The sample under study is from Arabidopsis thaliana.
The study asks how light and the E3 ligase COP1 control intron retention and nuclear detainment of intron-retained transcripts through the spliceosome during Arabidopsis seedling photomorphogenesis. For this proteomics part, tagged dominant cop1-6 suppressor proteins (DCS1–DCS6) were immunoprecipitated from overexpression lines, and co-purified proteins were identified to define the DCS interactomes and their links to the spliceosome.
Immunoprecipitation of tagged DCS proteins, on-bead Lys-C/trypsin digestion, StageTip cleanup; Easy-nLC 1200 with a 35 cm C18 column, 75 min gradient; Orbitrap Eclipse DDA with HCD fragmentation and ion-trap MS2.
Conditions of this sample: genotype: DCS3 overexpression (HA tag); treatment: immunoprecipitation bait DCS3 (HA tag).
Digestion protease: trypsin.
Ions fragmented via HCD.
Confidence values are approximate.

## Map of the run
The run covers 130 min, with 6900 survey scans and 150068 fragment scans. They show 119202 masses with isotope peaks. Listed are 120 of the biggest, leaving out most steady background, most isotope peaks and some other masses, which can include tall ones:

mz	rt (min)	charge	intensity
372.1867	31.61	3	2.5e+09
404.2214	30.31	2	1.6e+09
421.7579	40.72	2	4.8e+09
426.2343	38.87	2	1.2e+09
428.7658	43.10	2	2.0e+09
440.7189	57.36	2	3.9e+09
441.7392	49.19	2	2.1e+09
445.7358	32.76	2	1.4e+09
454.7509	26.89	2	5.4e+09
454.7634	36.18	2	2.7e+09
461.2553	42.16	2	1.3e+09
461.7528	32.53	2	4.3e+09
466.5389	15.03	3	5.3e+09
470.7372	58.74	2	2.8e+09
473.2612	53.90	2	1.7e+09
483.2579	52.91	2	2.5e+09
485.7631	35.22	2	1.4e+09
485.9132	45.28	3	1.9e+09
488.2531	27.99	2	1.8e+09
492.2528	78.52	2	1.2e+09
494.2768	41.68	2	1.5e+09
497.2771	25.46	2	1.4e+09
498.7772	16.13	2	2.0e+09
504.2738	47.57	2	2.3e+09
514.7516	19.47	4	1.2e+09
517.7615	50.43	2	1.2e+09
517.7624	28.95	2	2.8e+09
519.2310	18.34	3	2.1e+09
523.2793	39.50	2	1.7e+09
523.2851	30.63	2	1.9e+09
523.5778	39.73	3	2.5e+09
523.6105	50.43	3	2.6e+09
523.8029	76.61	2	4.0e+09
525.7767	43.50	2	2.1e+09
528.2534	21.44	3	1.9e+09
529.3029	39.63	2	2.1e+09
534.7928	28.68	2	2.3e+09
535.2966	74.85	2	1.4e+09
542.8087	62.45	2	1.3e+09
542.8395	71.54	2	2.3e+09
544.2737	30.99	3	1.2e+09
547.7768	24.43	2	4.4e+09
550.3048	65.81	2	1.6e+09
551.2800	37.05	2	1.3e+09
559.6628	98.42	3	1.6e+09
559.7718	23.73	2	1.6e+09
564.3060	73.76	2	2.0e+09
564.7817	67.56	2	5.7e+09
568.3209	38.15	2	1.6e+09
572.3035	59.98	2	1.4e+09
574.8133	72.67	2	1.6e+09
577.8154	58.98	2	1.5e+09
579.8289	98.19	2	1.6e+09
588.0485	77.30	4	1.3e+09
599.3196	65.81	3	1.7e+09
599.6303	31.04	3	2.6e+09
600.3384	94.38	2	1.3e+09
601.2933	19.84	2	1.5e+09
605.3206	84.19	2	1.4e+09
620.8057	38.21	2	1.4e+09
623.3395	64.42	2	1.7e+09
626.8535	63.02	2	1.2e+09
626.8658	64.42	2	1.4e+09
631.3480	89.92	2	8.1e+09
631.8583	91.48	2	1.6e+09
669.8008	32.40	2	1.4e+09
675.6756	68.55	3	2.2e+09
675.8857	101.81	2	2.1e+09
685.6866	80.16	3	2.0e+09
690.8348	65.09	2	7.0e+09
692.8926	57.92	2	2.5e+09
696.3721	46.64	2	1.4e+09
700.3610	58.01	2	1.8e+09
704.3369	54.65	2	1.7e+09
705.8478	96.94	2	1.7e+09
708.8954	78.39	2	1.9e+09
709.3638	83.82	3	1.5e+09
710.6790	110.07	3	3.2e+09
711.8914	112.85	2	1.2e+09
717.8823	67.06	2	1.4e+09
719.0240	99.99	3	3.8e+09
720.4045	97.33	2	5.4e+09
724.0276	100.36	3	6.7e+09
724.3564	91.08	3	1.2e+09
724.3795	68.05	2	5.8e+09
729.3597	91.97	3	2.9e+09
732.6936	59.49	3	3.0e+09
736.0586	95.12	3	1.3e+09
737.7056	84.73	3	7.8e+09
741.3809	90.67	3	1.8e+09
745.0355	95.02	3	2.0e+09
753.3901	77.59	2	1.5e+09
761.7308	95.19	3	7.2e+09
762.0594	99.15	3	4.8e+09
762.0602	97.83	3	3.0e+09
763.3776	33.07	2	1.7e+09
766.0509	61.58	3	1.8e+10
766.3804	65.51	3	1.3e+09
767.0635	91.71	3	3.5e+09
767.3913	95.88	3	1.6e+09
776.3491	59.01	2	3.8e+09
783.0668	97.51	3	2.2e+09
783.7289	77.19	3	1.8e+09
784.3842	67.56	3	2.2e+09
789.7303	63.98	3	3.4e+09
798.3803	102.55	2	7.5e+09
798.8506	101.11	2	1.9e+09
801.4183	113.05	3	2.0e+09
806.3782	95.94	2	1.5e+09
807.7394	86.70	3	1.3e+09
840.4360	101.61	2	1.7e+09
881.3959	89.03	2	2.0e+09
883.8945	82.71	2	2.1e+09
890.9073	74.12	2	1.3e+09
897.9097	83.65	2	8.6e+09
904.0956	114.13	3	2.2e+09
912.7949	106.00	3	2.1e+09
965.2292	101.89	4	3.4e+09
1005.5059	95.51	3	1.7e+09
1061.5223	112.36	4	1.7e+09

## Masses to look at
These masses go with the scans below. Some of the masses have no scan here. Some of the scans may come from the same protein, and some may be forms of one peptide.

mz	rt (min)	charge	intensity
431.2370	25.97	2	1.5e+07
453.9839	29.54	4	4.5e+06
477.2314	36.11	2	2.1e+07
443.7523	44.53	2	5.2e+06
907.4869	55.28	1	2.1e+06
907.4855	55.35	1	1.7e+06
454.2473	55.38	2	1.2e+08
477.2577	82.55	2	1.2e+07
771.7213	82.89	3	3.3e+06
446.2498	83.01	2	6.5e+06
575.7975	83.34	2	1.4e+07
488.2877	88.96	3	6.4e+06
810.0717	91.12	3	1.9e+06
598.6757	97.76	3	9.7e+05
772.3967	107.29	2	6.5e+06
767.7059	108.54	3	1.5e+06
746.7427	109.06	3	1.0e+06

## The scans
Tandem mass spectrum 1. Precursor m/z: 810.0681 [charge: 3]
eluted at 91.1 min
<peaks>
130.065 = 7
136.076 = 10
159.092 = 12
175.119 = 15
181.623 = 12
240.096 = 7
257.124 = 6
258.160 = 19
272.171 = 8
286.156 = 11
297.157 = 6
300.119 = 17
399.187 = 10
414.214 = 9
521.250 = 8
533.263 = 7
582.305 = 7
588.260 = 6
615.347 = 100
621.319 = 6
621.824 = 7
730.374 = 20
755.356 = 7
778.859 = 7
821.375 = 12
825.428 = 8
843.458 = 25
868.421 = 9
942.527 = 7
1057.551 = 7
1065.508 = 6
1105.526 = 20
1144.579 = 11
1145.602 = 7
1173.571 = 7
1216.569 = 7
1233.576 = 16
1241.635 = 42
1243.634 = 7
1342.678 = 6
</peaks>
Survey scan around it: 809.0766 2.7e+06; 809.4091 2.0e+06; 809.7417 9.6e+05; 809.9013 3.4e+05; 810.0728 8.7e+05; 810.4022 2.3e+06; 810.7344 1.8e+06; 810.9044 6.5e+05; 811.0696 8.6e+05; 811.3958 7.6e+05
Peak assignments: 175.119 is y(1) +R; 615.347 is y(5); 730.374 is y(6) +D; 843.458 is y(7) +L; 942.527 is y(8) +V; 1057.551 is y(9) +D; 1144.579 is y(10) +S; 1241.635 is y(11) +P; 621.319 is y(11)++; 1342.678 is y(12) +T; 286.156 is b(2) +WV; 414.214 is b(3) +Q; 582.305 is b(5)-H2O; 258.160 is a(2); 257.124 is internal QQ; 300.119 is internal PSD; 399.187 is internal PSDV; 159.092 is W immonium; 621.824 is y(11)++ isotope
Peptide: WVQSVTEQQTPSDVLDPELTR
Conf.: almost certain

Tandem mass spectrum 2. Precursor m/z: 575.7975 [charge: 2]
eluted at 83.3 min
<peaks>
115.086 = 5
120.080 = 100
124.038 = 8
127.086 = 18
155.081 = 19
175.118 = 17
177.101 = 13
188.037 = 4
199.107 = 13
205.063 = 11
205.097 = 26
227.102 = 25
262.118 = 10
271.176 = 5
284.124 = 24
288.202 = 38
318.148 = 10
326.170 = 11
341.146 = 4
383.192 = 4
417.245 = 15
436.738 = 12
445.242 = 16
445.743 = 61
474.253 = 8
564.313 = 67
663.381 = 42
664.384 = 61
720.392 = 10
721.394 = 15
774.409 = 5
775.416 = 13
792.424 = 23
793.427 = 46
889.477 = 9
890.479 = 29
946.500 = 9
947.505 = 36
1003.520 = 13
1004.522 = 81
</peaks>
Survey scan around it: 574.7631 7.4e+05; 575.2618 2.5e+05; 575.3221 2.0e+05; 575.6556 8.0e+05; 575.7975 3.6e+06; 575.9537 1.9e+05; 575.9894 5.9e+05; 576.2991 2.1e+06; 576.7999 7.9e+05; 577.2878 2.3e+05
Peak assignments: 175.118 is y(1) +R; 288.202 is y(2) +L; 417.245 is y(3) +E; 564.313 is y(4) +F; 663.381 is y(5) +V; 792.424 is y(6) +E; 889.477 is y(7) +P; 445.242 is y(7)++; 946.500 is y(8) +G; 1003.520 is y(9) +G; 205.097 is b(2) +FG; 262.118 is b(3) +G; 271.176 is y(2)-NH3; 774.409 is y(6)-H2O; 177.101 is a(2); 127.086 is internal GP-CO; 155.081 is internal GP; 199.107 is internal PE-CO; 227.102 is internal PE; 284.124 is internal GPE; 326.170 is internal PEV; 341.146 is internal GGPE; 383.192 is internal GPEV; 120.080 is F immonium
Peptide: FGGPEVFELR
Conf.: almost certain

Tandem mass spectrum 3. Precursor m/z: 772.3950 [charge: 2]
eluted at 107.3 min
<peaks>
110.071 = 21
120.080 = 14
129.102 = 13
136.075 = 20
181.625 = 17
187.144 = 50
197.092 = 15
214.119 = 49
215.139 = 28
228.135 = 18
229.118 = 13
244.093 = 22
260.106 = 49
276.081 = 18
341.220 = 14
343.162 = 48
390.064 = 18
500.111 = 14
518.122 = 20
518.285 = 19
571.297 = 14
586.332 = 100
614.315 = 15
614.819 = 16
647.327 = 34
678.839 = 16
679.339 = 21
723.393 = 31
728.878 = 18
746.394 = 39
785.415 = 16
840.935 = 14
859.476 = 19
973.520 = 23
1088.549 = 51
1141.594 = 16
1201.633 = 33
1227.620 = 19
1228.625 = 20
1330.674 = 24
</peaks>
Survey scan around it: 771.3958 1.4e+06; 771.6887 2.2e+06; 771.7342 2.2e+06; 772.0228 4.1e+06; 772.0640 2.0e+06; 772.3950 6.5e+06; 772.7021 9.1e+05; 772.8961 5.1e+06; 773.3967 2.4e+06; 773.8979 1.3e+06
Peak assignments: 518.285 is y(4); 647.327 is y(5) +E; 746.394 is y(6) +V; 859.476 is y(7) +L; 973.520 is y(8) +N; 1088.549 is y(9) +D; 1201.633 is y(10) +L; 1330.674 is y(11) +E; 214.119 is b(2) +VN; 343.162 is b(3) +E; 129.102 is y(1)-H2O; 197.092 is b(2)-NH3
Peptide: VNELDNLVEELEK
Conf.: almost certain

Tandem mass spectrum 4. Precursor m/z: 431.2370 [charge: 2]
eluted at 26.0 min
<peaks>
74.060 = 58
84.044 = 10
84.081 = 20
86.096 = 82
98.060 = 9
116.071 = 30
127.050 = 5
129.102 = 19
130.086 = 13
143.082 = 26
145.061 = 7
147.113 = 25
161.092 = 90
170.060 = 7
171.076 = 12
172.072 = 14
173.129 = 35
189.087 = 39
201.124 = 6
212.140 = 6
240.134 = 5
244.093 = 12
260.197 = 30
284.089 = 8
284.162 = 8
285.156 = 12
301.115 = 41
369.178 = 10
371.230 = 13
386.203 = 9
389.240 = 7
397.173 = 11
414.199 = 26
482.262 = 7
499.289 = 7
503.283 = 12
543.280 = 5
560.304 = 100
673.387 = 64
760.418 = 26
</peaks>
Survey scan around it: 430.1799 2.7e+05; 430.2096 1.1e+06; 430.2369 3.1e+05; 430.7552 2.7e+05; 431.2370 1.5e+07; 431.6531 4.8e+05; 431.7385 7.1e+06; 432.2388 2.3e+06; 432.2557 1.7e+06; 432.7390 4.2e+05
Peak assignments: 147.113 is y(1) +K; 260.197 is y(2) +L; 389.240 is y(3) +E; 503.283 is y(4) +N; 560.304 is y(5) +G; 673.387 is y(6) +L; 760.418 is y(7) +S; 189.087 is b(2) +TS; 129.102 is y(1)-H2O; 130.086 is y(1)-NH3; 371.230 is y(3)-H2O; 543.280 is y(5)-NH3; 171.076 is b(2)-H2O; 284.162 is b(3)-H2O; 74.060 is a(1); 161.092 is a(2); 172.072 is internal GN; 173.129 is internal SL-CO; 201.124 is internal SL; 244.093 is internal NE; 285.156 is internal LGN; 301.115 is internal GNE; 414.199 is internal LGNE; 84.044 is E-H2O immonium; 84.081 is K-NH3 immonium; 86.096 is L/I immonium
Peptide: TSLGNELK
Conf.: almost certain

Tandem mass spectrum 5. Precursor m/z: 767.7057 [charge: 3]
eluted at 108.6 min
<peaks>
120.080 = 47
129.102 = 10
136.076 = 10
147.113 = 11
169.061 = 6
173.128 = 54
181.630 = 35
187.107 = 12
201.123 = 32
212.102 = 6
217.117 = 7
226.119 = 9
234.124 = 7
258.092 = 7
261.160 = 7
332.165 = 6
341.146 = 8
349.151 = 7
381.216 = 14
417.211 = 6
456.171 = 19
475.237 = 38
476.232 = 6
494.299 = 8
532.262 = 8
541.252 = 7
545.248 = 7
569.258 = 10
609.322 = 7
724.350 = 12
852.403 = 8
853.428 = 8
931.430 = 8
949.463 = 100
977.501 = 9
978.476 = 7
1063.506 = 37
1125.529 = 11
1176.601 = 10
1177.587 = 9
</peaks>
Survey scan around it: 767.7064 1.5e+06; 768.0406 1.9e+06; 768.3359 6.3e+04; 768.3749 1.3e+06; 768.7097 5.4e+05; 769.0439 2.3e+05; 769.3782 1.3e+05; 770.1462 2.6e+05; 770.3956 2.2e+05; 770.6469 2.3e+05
Peak assignments: 147.113 is y(1) +K; 381.216 is y(3) +SF; 494.299 is y(4) +L; 609.322 is y(5) +D; 724.350 is y(6) +D; 852.403 is y(7) +Q; 949.463 is y(8) +P; 475.237 is y(8)++; 1063.506 is y(9) +N; 532.262 is y(9)++; 1176.601 is y(10) +L; 201.123 is b(2) +SL; 332.165 is b(3) +M; 1125.529 is b(11); 129.102 is y(1)-H2O; 173.128 is a(2); 187.107 is internal SV; 212.102 is internal NP; 226.119 is internal PQ; 261.160 is internal FL; 341.146 is internal PQD; 349.151 is internal SNF; 456.171 is internal PQDD; 569.258 is internal PQDDL; 120.080 is F immonium
Peptide: SLMGSVTTSNFLNPQDDLSFK
Conf.: almost certain

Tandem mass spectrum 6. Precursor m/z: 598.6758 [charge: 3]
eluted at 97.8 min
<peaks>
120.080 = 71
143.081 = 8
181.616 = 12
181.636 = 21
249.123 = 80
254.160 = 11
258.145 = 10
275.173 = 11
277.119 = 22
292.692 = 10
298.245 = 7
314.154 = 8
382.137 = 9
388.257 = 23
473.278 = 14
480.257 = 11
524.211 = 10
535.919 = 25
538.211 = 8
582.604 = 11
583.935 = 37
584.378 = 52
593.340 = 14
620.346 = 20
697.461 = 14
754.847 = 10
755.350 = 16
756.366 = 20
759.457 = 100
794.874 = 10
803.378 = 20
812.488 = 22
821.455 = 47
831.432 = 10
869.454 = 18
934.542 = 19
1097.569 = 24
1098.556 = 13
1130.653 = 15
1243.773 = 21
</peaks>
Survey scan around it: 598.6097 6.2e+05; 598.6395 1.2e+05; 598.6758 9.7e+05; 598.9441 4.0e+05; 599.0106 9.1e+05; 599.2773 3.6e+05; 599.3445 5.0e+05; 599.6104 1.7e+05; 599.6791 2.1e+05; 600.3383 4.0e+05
Peak assignments: 275.173 is y(2) +QK; 388.257 is y(3) +L; 584.378 is y(5) +PV; 292.692 is y(5)++; 697.461 is y(6) +L; 812.488 is y(7) +D; 759.457 is y(13)++; 277.119 is b(2) +FE; 756.366 is b(6); 869.454 is b(7) +L; 1097.569 is b(9) +ID; 258.145 is y(2)-NH3; 249.123 is a(2); 254.160 is internal PR; 480.257 is internal EPRP; 593.340 is internal PRPEL; 120.080 is F immonium
Peptide: FEPRPELIDLPVLQK
Conf.: almost certain

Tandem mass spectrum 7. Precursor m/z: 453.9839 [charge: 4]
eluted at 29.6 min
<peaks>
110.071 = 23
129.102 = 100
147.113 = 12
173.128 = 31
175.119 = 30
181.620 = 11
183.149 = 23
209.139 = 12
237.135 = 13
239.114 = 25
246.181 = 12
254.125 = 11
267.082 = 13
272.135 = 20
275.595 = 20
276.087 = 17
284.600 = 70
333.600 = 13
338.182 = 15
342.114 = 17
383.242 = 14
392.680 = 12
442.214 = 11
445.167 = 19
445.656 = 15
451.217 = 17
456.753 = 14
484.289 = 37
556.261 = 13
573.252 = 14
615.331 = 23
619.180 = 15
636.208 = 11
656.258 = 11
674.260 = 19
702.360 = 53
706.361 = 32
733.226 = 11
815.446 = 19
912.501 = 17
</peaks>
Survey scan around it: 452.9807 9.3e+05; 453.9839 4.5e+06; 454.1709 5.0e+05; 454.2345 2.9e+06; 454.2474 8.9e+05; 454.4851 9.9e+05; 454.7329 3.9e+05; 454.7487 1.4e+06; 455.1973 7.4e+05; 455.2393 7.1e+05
Peak assignments: 147.113 is y(1) +K; 246.181 is y(2) +V; 383.242 is y(3) +H; 484.289 is y(4) +T; 615.331 is y(5) +M; 702.360 is y(6) +S; 815.446 is y(7) +L; 912.501 is y(8) +P; 456.753 is y(8)++; 573.252 is b(5); 451.217 is b(8)++ +EKA; 129.102 is y(1)-H2O; 442.214 is b(8)-H2O++; 338.182 is internal THV; 110.071 is H immonium
Peptide: VKDDDEKAPLSMTHVK
Conf.: almost certain

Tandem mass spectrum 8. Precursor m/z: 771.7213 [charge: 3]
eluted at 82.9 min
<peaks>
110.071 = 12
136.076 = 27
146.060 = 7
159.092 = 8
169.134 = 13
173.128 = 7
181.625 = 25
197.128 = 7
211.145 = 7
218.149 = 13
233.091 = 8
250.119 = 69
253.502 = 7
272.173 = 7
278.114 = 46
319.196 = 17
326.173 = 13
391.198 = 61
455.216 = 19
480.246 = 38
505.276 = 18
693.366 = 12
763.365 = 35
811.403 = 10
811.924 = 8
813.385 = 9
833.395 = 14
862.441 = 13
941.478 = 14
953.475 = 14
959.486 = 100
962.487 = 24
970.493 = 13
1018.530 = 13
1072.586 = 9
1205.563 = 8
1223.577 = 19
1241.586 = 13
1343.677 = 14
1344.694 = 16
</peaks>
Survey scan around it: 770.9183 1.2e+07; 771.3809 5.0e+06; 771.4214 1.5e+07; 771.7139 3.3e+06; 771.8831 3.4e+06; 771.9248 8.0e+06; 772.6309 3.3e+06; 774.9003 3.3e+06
Peak assignments: 218.149 is y(2) +AK; 319.196 is y(3) +T; 505.276 is y(4) +W; 763.365 is y(6) +EE; 862.441 is y(7) +V; 959.486 is y(8) +P; 480.246 is y(8)++; 1072.586 is y(9) +I; 1343.677 is y(12) +PSS; 1018.530 is y(19)++; 278.114 is b(2) +NY; 391.198 is b(3) +L; 970.493 is b(9); 1241.586 is b(12) +PSS; 941.478 is y(8)-H2O; 953.475 is y(18)-NH3++; 1223.577 is b(12)-H2O; 250.119 is a(2); 169.134 is internal PV-CO; 197.128 is internal PV; 211.145 is internal IP; 326.173 is internal PVE; 455.216 is internal PVEE; 110.071 is H immonium; 136.076 is Y immonium; 159.092 is W immonium
Peptide: NYLVQAGHSPSSIPVEEWTAK
Conf.: almost certain

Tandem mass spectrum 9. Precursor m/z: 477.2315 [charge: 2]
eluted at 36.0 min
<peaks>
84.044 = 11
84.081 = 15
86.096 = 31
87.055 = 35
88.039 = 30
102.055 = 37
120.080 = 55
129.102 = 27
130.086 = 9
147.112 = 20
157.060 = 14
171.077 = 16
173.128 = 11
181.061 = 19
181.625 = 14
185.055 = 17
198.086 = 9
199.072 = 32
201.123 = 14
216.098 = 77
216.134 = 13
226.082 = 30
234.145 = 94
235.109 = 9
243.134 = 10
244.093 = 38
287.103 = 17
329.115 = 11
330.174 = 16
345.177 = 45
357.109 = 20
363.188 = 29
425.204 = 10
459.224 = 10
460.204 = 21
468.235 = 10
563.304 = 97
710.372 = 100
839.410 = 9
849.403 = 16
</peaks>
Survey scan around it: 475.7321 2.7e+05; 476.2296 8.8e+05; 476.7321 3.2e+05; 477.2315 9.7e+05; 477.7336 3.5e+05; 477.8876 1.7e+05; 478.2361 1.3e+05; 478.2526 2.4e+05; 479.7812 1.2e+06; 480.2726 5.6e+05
Peak assignments: 147.112 is y(1) +K; 234.145 is y(2) +S; 363.188 is y(3) +E; 563.304 is y(5) +SL; 710.372 is y(6) +F; 839.410 is y(7) +E; 244.093 is b(2) +NE; 129.102 is y(1)-H2O; 130.086 is y(1)-NH3; 216.134 is y(2)-H2O; 345.177 is y(3)-H2O; 226.082 is b(2)-H2O; 87.055 is a(1); 216.098 is a(2); 173.128 is internal SL-CO; 201.123 is internal SL; 235.109 is internal FS; 243.134 is internal LE; 84.044 is E-H2O immonium; 84.081 is K-NH3 immonium; 86.096 is L/I immonium; 102.055 is E immonium; 120.080 is F immonium
Peptide: NEFSLESK
Conf.: highly likely
Lower-ranked matches: NEFSIESK, less likely

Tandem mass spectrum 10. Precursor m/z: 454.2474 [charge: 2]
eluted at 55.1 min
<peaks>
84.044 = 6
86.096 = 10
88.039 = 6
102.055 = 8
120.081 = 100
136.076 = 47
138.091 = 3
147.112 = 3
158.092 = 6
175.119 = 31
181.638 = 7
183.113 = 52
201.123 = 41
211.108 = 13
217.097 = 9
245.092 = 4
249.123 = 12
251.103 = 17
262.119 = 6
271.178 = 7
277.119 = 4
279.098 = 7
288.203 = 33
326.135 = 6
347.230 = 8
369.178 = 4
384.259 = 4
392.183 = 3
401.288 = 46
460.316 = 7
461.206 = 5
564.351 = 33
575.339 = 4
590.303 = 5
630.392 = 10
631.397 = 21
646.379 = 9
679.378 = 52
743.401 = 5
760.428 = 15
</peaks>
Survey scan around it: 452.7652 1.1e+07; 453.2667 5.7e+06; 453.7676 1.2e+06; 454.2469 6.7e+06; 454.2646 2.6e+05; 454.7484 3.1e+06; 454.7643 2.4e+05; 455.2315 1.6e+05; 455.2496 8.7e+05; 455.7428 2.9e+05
Peak assignments: 147.112 is y(1) +K; 347.230 is y(3) +SL; 460.316 is y(4) +I; 575.339 is y(5) +D; 646.379 is y(6) +A; 760.428 is y(7) +N; 262.119 is b(2) +FN; 743.401 is y(7)-NH3; 245.092 is b(2)-NH3; 86.096 is L/I immonium; 88.039 is D immonium; 120.081 is F immonium
Peptide: FNADISLK
Conf.: highly likely

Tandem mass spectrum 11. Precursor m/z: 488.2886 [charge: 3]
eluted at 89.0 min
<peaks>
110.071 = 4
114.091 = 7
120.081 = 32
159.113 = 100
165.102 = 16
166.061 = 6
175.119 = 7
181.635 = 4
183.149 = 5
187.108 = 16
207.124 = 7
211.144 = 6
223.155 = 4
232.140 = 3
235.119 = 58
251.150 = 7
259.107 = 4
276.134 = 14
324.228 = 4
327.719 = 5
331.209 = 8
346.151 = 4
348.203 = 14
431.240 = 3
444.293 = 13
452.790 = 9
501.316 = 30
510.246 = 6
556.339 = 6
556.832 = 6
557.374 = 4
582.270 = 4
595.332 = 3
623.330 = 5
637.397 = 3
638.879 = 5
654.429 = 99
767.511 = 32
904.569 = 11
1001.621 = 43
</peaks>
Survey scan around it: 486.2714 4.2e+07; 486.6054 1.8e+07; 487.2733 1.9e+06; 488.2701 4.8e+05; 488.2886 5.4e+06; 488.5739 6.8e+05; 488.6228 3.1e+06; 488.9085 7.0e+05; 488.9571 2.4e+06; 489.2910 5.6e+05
Peak assignments: 175.119 is y(1) +R; 232.140 is y(2) +G; 331.209 is y(3) +V; 444.293 is y(4) +I; 557.374 is y(5) +I; 654.429 is y(6) +P; 327.719 is y(6)++; 767.511 is y(7) +L; 904.569 is y(8) +H; 452.790 is y(8)++; 1001.621 is y(9) +P; 501.316 is y(9)++; 638.879 is y(11)++ +FQ; 187.108 is b(2) +SV; 637.397 is y(6)-NH3; 556.832 is y(10)-NH3++; 159.113 is a(2); 183.149 is internal LP-CO; 207.124 is internal PH-CO; 211.144 is internal LP; 223.155 is internal HL-CO; 235.119 is internal PH; 251.150 is internal HL; 276.134 is internal FQ; 324.228 is internal LPI; 348.203 is internal PHL; 510.246 is internal FQPH; 110.071 is H immonium; 120.081 is F immonium
Peptide: SVFQPHLPIIVGR
Conf.: almost certain

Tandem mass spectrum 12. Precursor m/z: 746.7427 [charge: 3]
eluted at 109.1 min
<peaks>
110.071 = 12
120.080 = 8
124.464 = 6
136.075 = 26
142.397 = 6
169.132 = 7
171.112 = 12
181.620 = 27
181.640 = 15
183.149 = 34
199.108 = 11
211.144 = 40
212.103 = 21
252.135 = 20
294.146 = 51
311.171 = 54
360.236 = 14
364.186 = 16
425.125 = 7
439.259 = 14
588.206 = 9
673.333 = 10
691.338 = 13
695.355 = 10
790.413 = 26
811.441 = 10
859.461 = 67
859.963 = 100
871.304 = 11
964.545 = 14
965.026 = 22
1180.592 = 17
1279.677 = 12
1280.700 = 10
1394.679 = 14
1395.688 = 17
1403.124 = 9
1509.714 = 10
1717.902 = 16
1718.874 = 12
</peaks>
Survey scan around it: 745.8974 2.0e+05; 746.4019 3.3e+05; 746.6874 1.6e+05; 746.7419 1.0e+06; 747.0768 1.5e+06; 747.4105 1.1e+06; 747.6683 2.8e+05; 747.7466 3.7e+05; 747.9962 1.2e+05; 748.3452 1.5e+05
Peak assignments: 360.236 is y(3) +GRK; 691.338 is y(6) +ESD; 790.413 is y(7) +V; 1180.592 is y(10) +NYL; 1279.677 is y(11) +V; 1394.679 is y(12) +D; 1717.902 is y(15) +PLI; 859.461 is y(15)++; 964.545 is y(17)++ +PI; 212.103 is b(2) +NP; 311.171 is b(3) +V; 673.333 is y(6)-H2O; 294.146 is b(3)-NH3; 183.149 is internal PI-CO; 211.144 is internal PI; 439.259 is internal PLID; 136.075 is Y immonium; 859.963 is y(15)++ isotope; 1395.688 is y(12) isotope
Peptide: NPVPIPLIDVNYLVESDGRK
Conf.: highly likely

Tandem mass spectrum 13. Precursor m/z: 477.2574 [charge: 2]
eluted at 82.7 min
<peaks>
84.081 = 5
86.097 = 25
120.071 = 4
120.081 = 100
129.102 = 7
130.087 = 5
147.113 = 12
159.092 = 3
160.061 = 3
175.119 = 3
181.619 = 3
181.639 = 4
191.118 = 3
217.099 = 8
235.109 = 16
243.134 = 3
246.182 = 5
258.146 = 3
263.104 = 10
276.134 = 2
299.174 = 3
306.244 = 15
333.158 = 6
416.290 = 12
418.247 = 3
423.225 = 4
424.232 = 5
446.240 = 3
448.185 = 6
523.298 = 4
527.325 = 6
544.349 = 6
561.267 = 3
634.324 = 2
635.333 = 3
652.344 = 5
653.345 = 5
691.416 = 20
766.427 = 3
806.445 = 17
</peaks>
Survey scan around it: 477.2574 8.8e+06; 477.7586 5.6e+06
Peak assignments: 147.113 is y(1) +K; 246.182 is y(2) +V; 416.290 is y(4) +GL; 544.349 is y(5) +Q; 691.416 is y(6) +F; 806.445 is y(7) +D; 263.104 is b(2) +FD; 129.102 is y(1)-H2O; 130.087 is y(1)-NH3; 527.325 is y(5)-NH3; 235.109 is a(2); 276.134 is internal FQ; 299.174 is internal QGL; 333.158 is internal FQG; 446.240 is internal FQGL; 448.185 is internal DFQG; 84.081 is K-NH3 immonium; 86.097 is L/I immonium; 120.081 is F immonium
Peptide: FDFQGLVK
Conf.: almost certain

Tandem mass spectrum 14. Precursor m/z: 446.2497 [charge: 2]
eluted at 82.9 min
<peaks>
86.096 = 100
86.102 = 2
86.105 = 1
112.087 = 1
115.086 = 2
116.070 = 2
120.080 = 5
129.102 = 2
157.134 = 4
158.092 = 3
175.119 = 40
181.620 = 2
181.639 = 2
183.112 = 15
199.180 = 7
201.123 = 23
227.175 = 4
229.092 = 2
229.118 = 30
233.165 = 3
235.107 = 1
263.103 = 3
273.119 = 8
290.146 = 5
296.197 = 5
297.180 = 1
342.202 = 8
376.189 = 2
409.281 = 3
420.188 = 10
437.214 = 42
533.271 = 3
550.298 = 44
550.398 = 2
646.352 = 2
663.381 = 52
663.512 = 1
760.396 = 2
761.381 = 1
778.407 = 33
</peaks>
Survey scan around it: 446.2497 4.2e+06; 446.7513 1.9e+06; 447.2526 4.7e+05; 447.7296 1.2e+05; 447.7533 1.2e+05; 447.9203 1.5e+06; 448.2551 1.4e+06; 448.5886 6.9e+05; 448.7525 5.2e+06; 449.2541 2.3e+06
Peak assignments: 175.119 is y(1) +R; 290.146 is y(2) +D; 437.214 is y(3) +F; 550.298 is y(4) +L; 663.381 is y(5) +L; 778.407 is y(6) +D; 229.118 is b(2) +LD; 342.202 is b(3) +L; 158.092 is y(1)-NH3; 273.119 is y(2)-NH3; 420.188 is y(3)-NH3; 533.271 is y(4)-NH3; 646.352 is y(5)-NH3; 760.396 is y(6)-H2O; 761.381 is y(6)-NH3; 201.123 is a(2); 199.180 is internal LL-CO; 227.175 is internal LL; 235.107 is internal FD-CO; 263.103 is internal FD; 376.189 is internal LFD; 86.096 is L/I immonium; 112.087 is R-NH3 immonium; 120.080 is F immonium
Peptide: LDLLFDR
Conf.: almost certain

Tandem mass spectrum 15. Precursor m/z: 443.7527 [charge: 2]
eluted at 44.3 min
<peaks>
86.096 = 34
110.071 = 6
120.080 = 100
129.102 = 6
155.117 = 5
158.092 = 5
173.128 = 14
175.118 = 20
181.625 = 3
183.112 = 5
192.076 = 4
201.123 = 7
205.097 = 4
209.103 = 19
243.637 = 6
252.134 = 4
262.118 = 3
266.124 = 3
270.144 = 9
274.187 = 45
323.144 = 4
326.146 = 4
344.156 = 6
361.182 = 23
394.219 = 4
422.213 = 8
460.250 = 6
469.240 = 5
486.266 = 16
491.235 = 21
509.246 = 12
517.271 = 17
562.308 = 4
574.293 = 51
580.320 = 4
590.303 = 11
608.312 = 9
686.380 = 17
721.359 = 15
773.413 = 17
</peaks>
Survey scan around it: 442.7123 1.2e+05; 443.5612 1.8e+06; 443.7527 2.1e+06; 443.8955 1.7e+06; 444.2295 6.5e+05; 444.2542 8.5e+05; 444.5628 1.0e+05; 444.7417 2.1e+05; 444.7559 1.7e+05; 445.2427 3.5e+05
Peak assignments: 175.118 is y(1) +R; 274.187 is y(2) +V; 486.266 is y(4) +PD; 243.637 is y(4)++; 686.380 is y(6) +SL; 773.413 is y(7) +S; 201.123 is b(2) +LS; 158.092 is y(1)-NH3; 469.240 is y(4)-NH3; 183.112 is b(2)-H2O; 270.144 is b(3)-H2O; 173.128 is a(2); 86.096 is L/I immonium
Peptide: LSSLPDVR
Conf.: almost certain
Probably co-isolated: AHGGVSVFGGVGER/3 at m/z 443.56, with 209.103 is b(2); 266.124 is b(3); 323.144 is b(4); 361.182 is y(3); 422.213 is b(5); 460.250 is y(4); 509.246 is b(6); 517.271 is y(5); 574.293 is y(6); 608.312 is b(7); 721.359 is y(7)

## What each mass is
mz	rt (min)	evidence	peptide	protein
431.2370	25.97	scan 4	TSLGNELK	CYP706A1
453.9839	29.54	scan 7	VKDDDEKAPLSMTHVK	CYP706A1
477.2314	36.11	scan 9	NEFSLESK	RABA1C (or a close relative)
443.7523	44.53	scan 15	LSSLPDVR	NFS2
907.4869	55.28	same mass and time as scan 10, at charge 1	FNADISLK	TUN
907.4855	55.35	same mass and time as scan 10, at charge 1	FNADISLK	TUN
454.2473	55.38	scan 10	FNADISLK	TUN
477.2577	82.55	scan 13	FDFQGLVK	CYP706A1
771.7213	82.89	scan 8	NYLVQAGHSPSSIPVEEWTAK	CYP21-4
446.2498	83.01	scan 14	LDLLFDR	CYP706A1
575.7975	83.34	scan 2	FGGPEVFELR	Zinc-binding dehydrogenase, putative (Q8LBA4)
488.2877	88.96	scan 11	SVFQPHLPIIVGR	Zinc-binding dehydrogenase, putative (Q8LBA4)
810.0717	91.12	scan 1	WVQSVTEQQTPSDVLDPELTR	At3g02880
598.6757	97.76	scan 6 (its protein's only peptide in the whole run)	FEPRPELIDLPVLQK	SAC5 (rests on one peptide)
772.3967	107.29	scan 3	VNELDNLVEELEK	AK2
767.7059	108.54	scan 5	SLMGSVTTSNFLNPQDDLSFK	TOC75-3
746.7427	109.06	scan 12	NPVPIPLIDVNYLVESDGRK	hypothetical protein (A0A7G2EKA0)

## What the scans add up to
- Scans 2 and 11: 2 peptides of Zinc-binding dehydrogenase, putative (Q8LBA4). These scans cover residues 40-49 and 85-97 of its 366 residues.
- Scans 4, 7, 13 and 14: 4 peptides of Cytochrome P450, family 706, subfamily A, polypeptide 1 (CYP706A1, F4JLY4). These scans cover residues 251-258, 283-290, 299-305 and 331-346 of its 557 residues.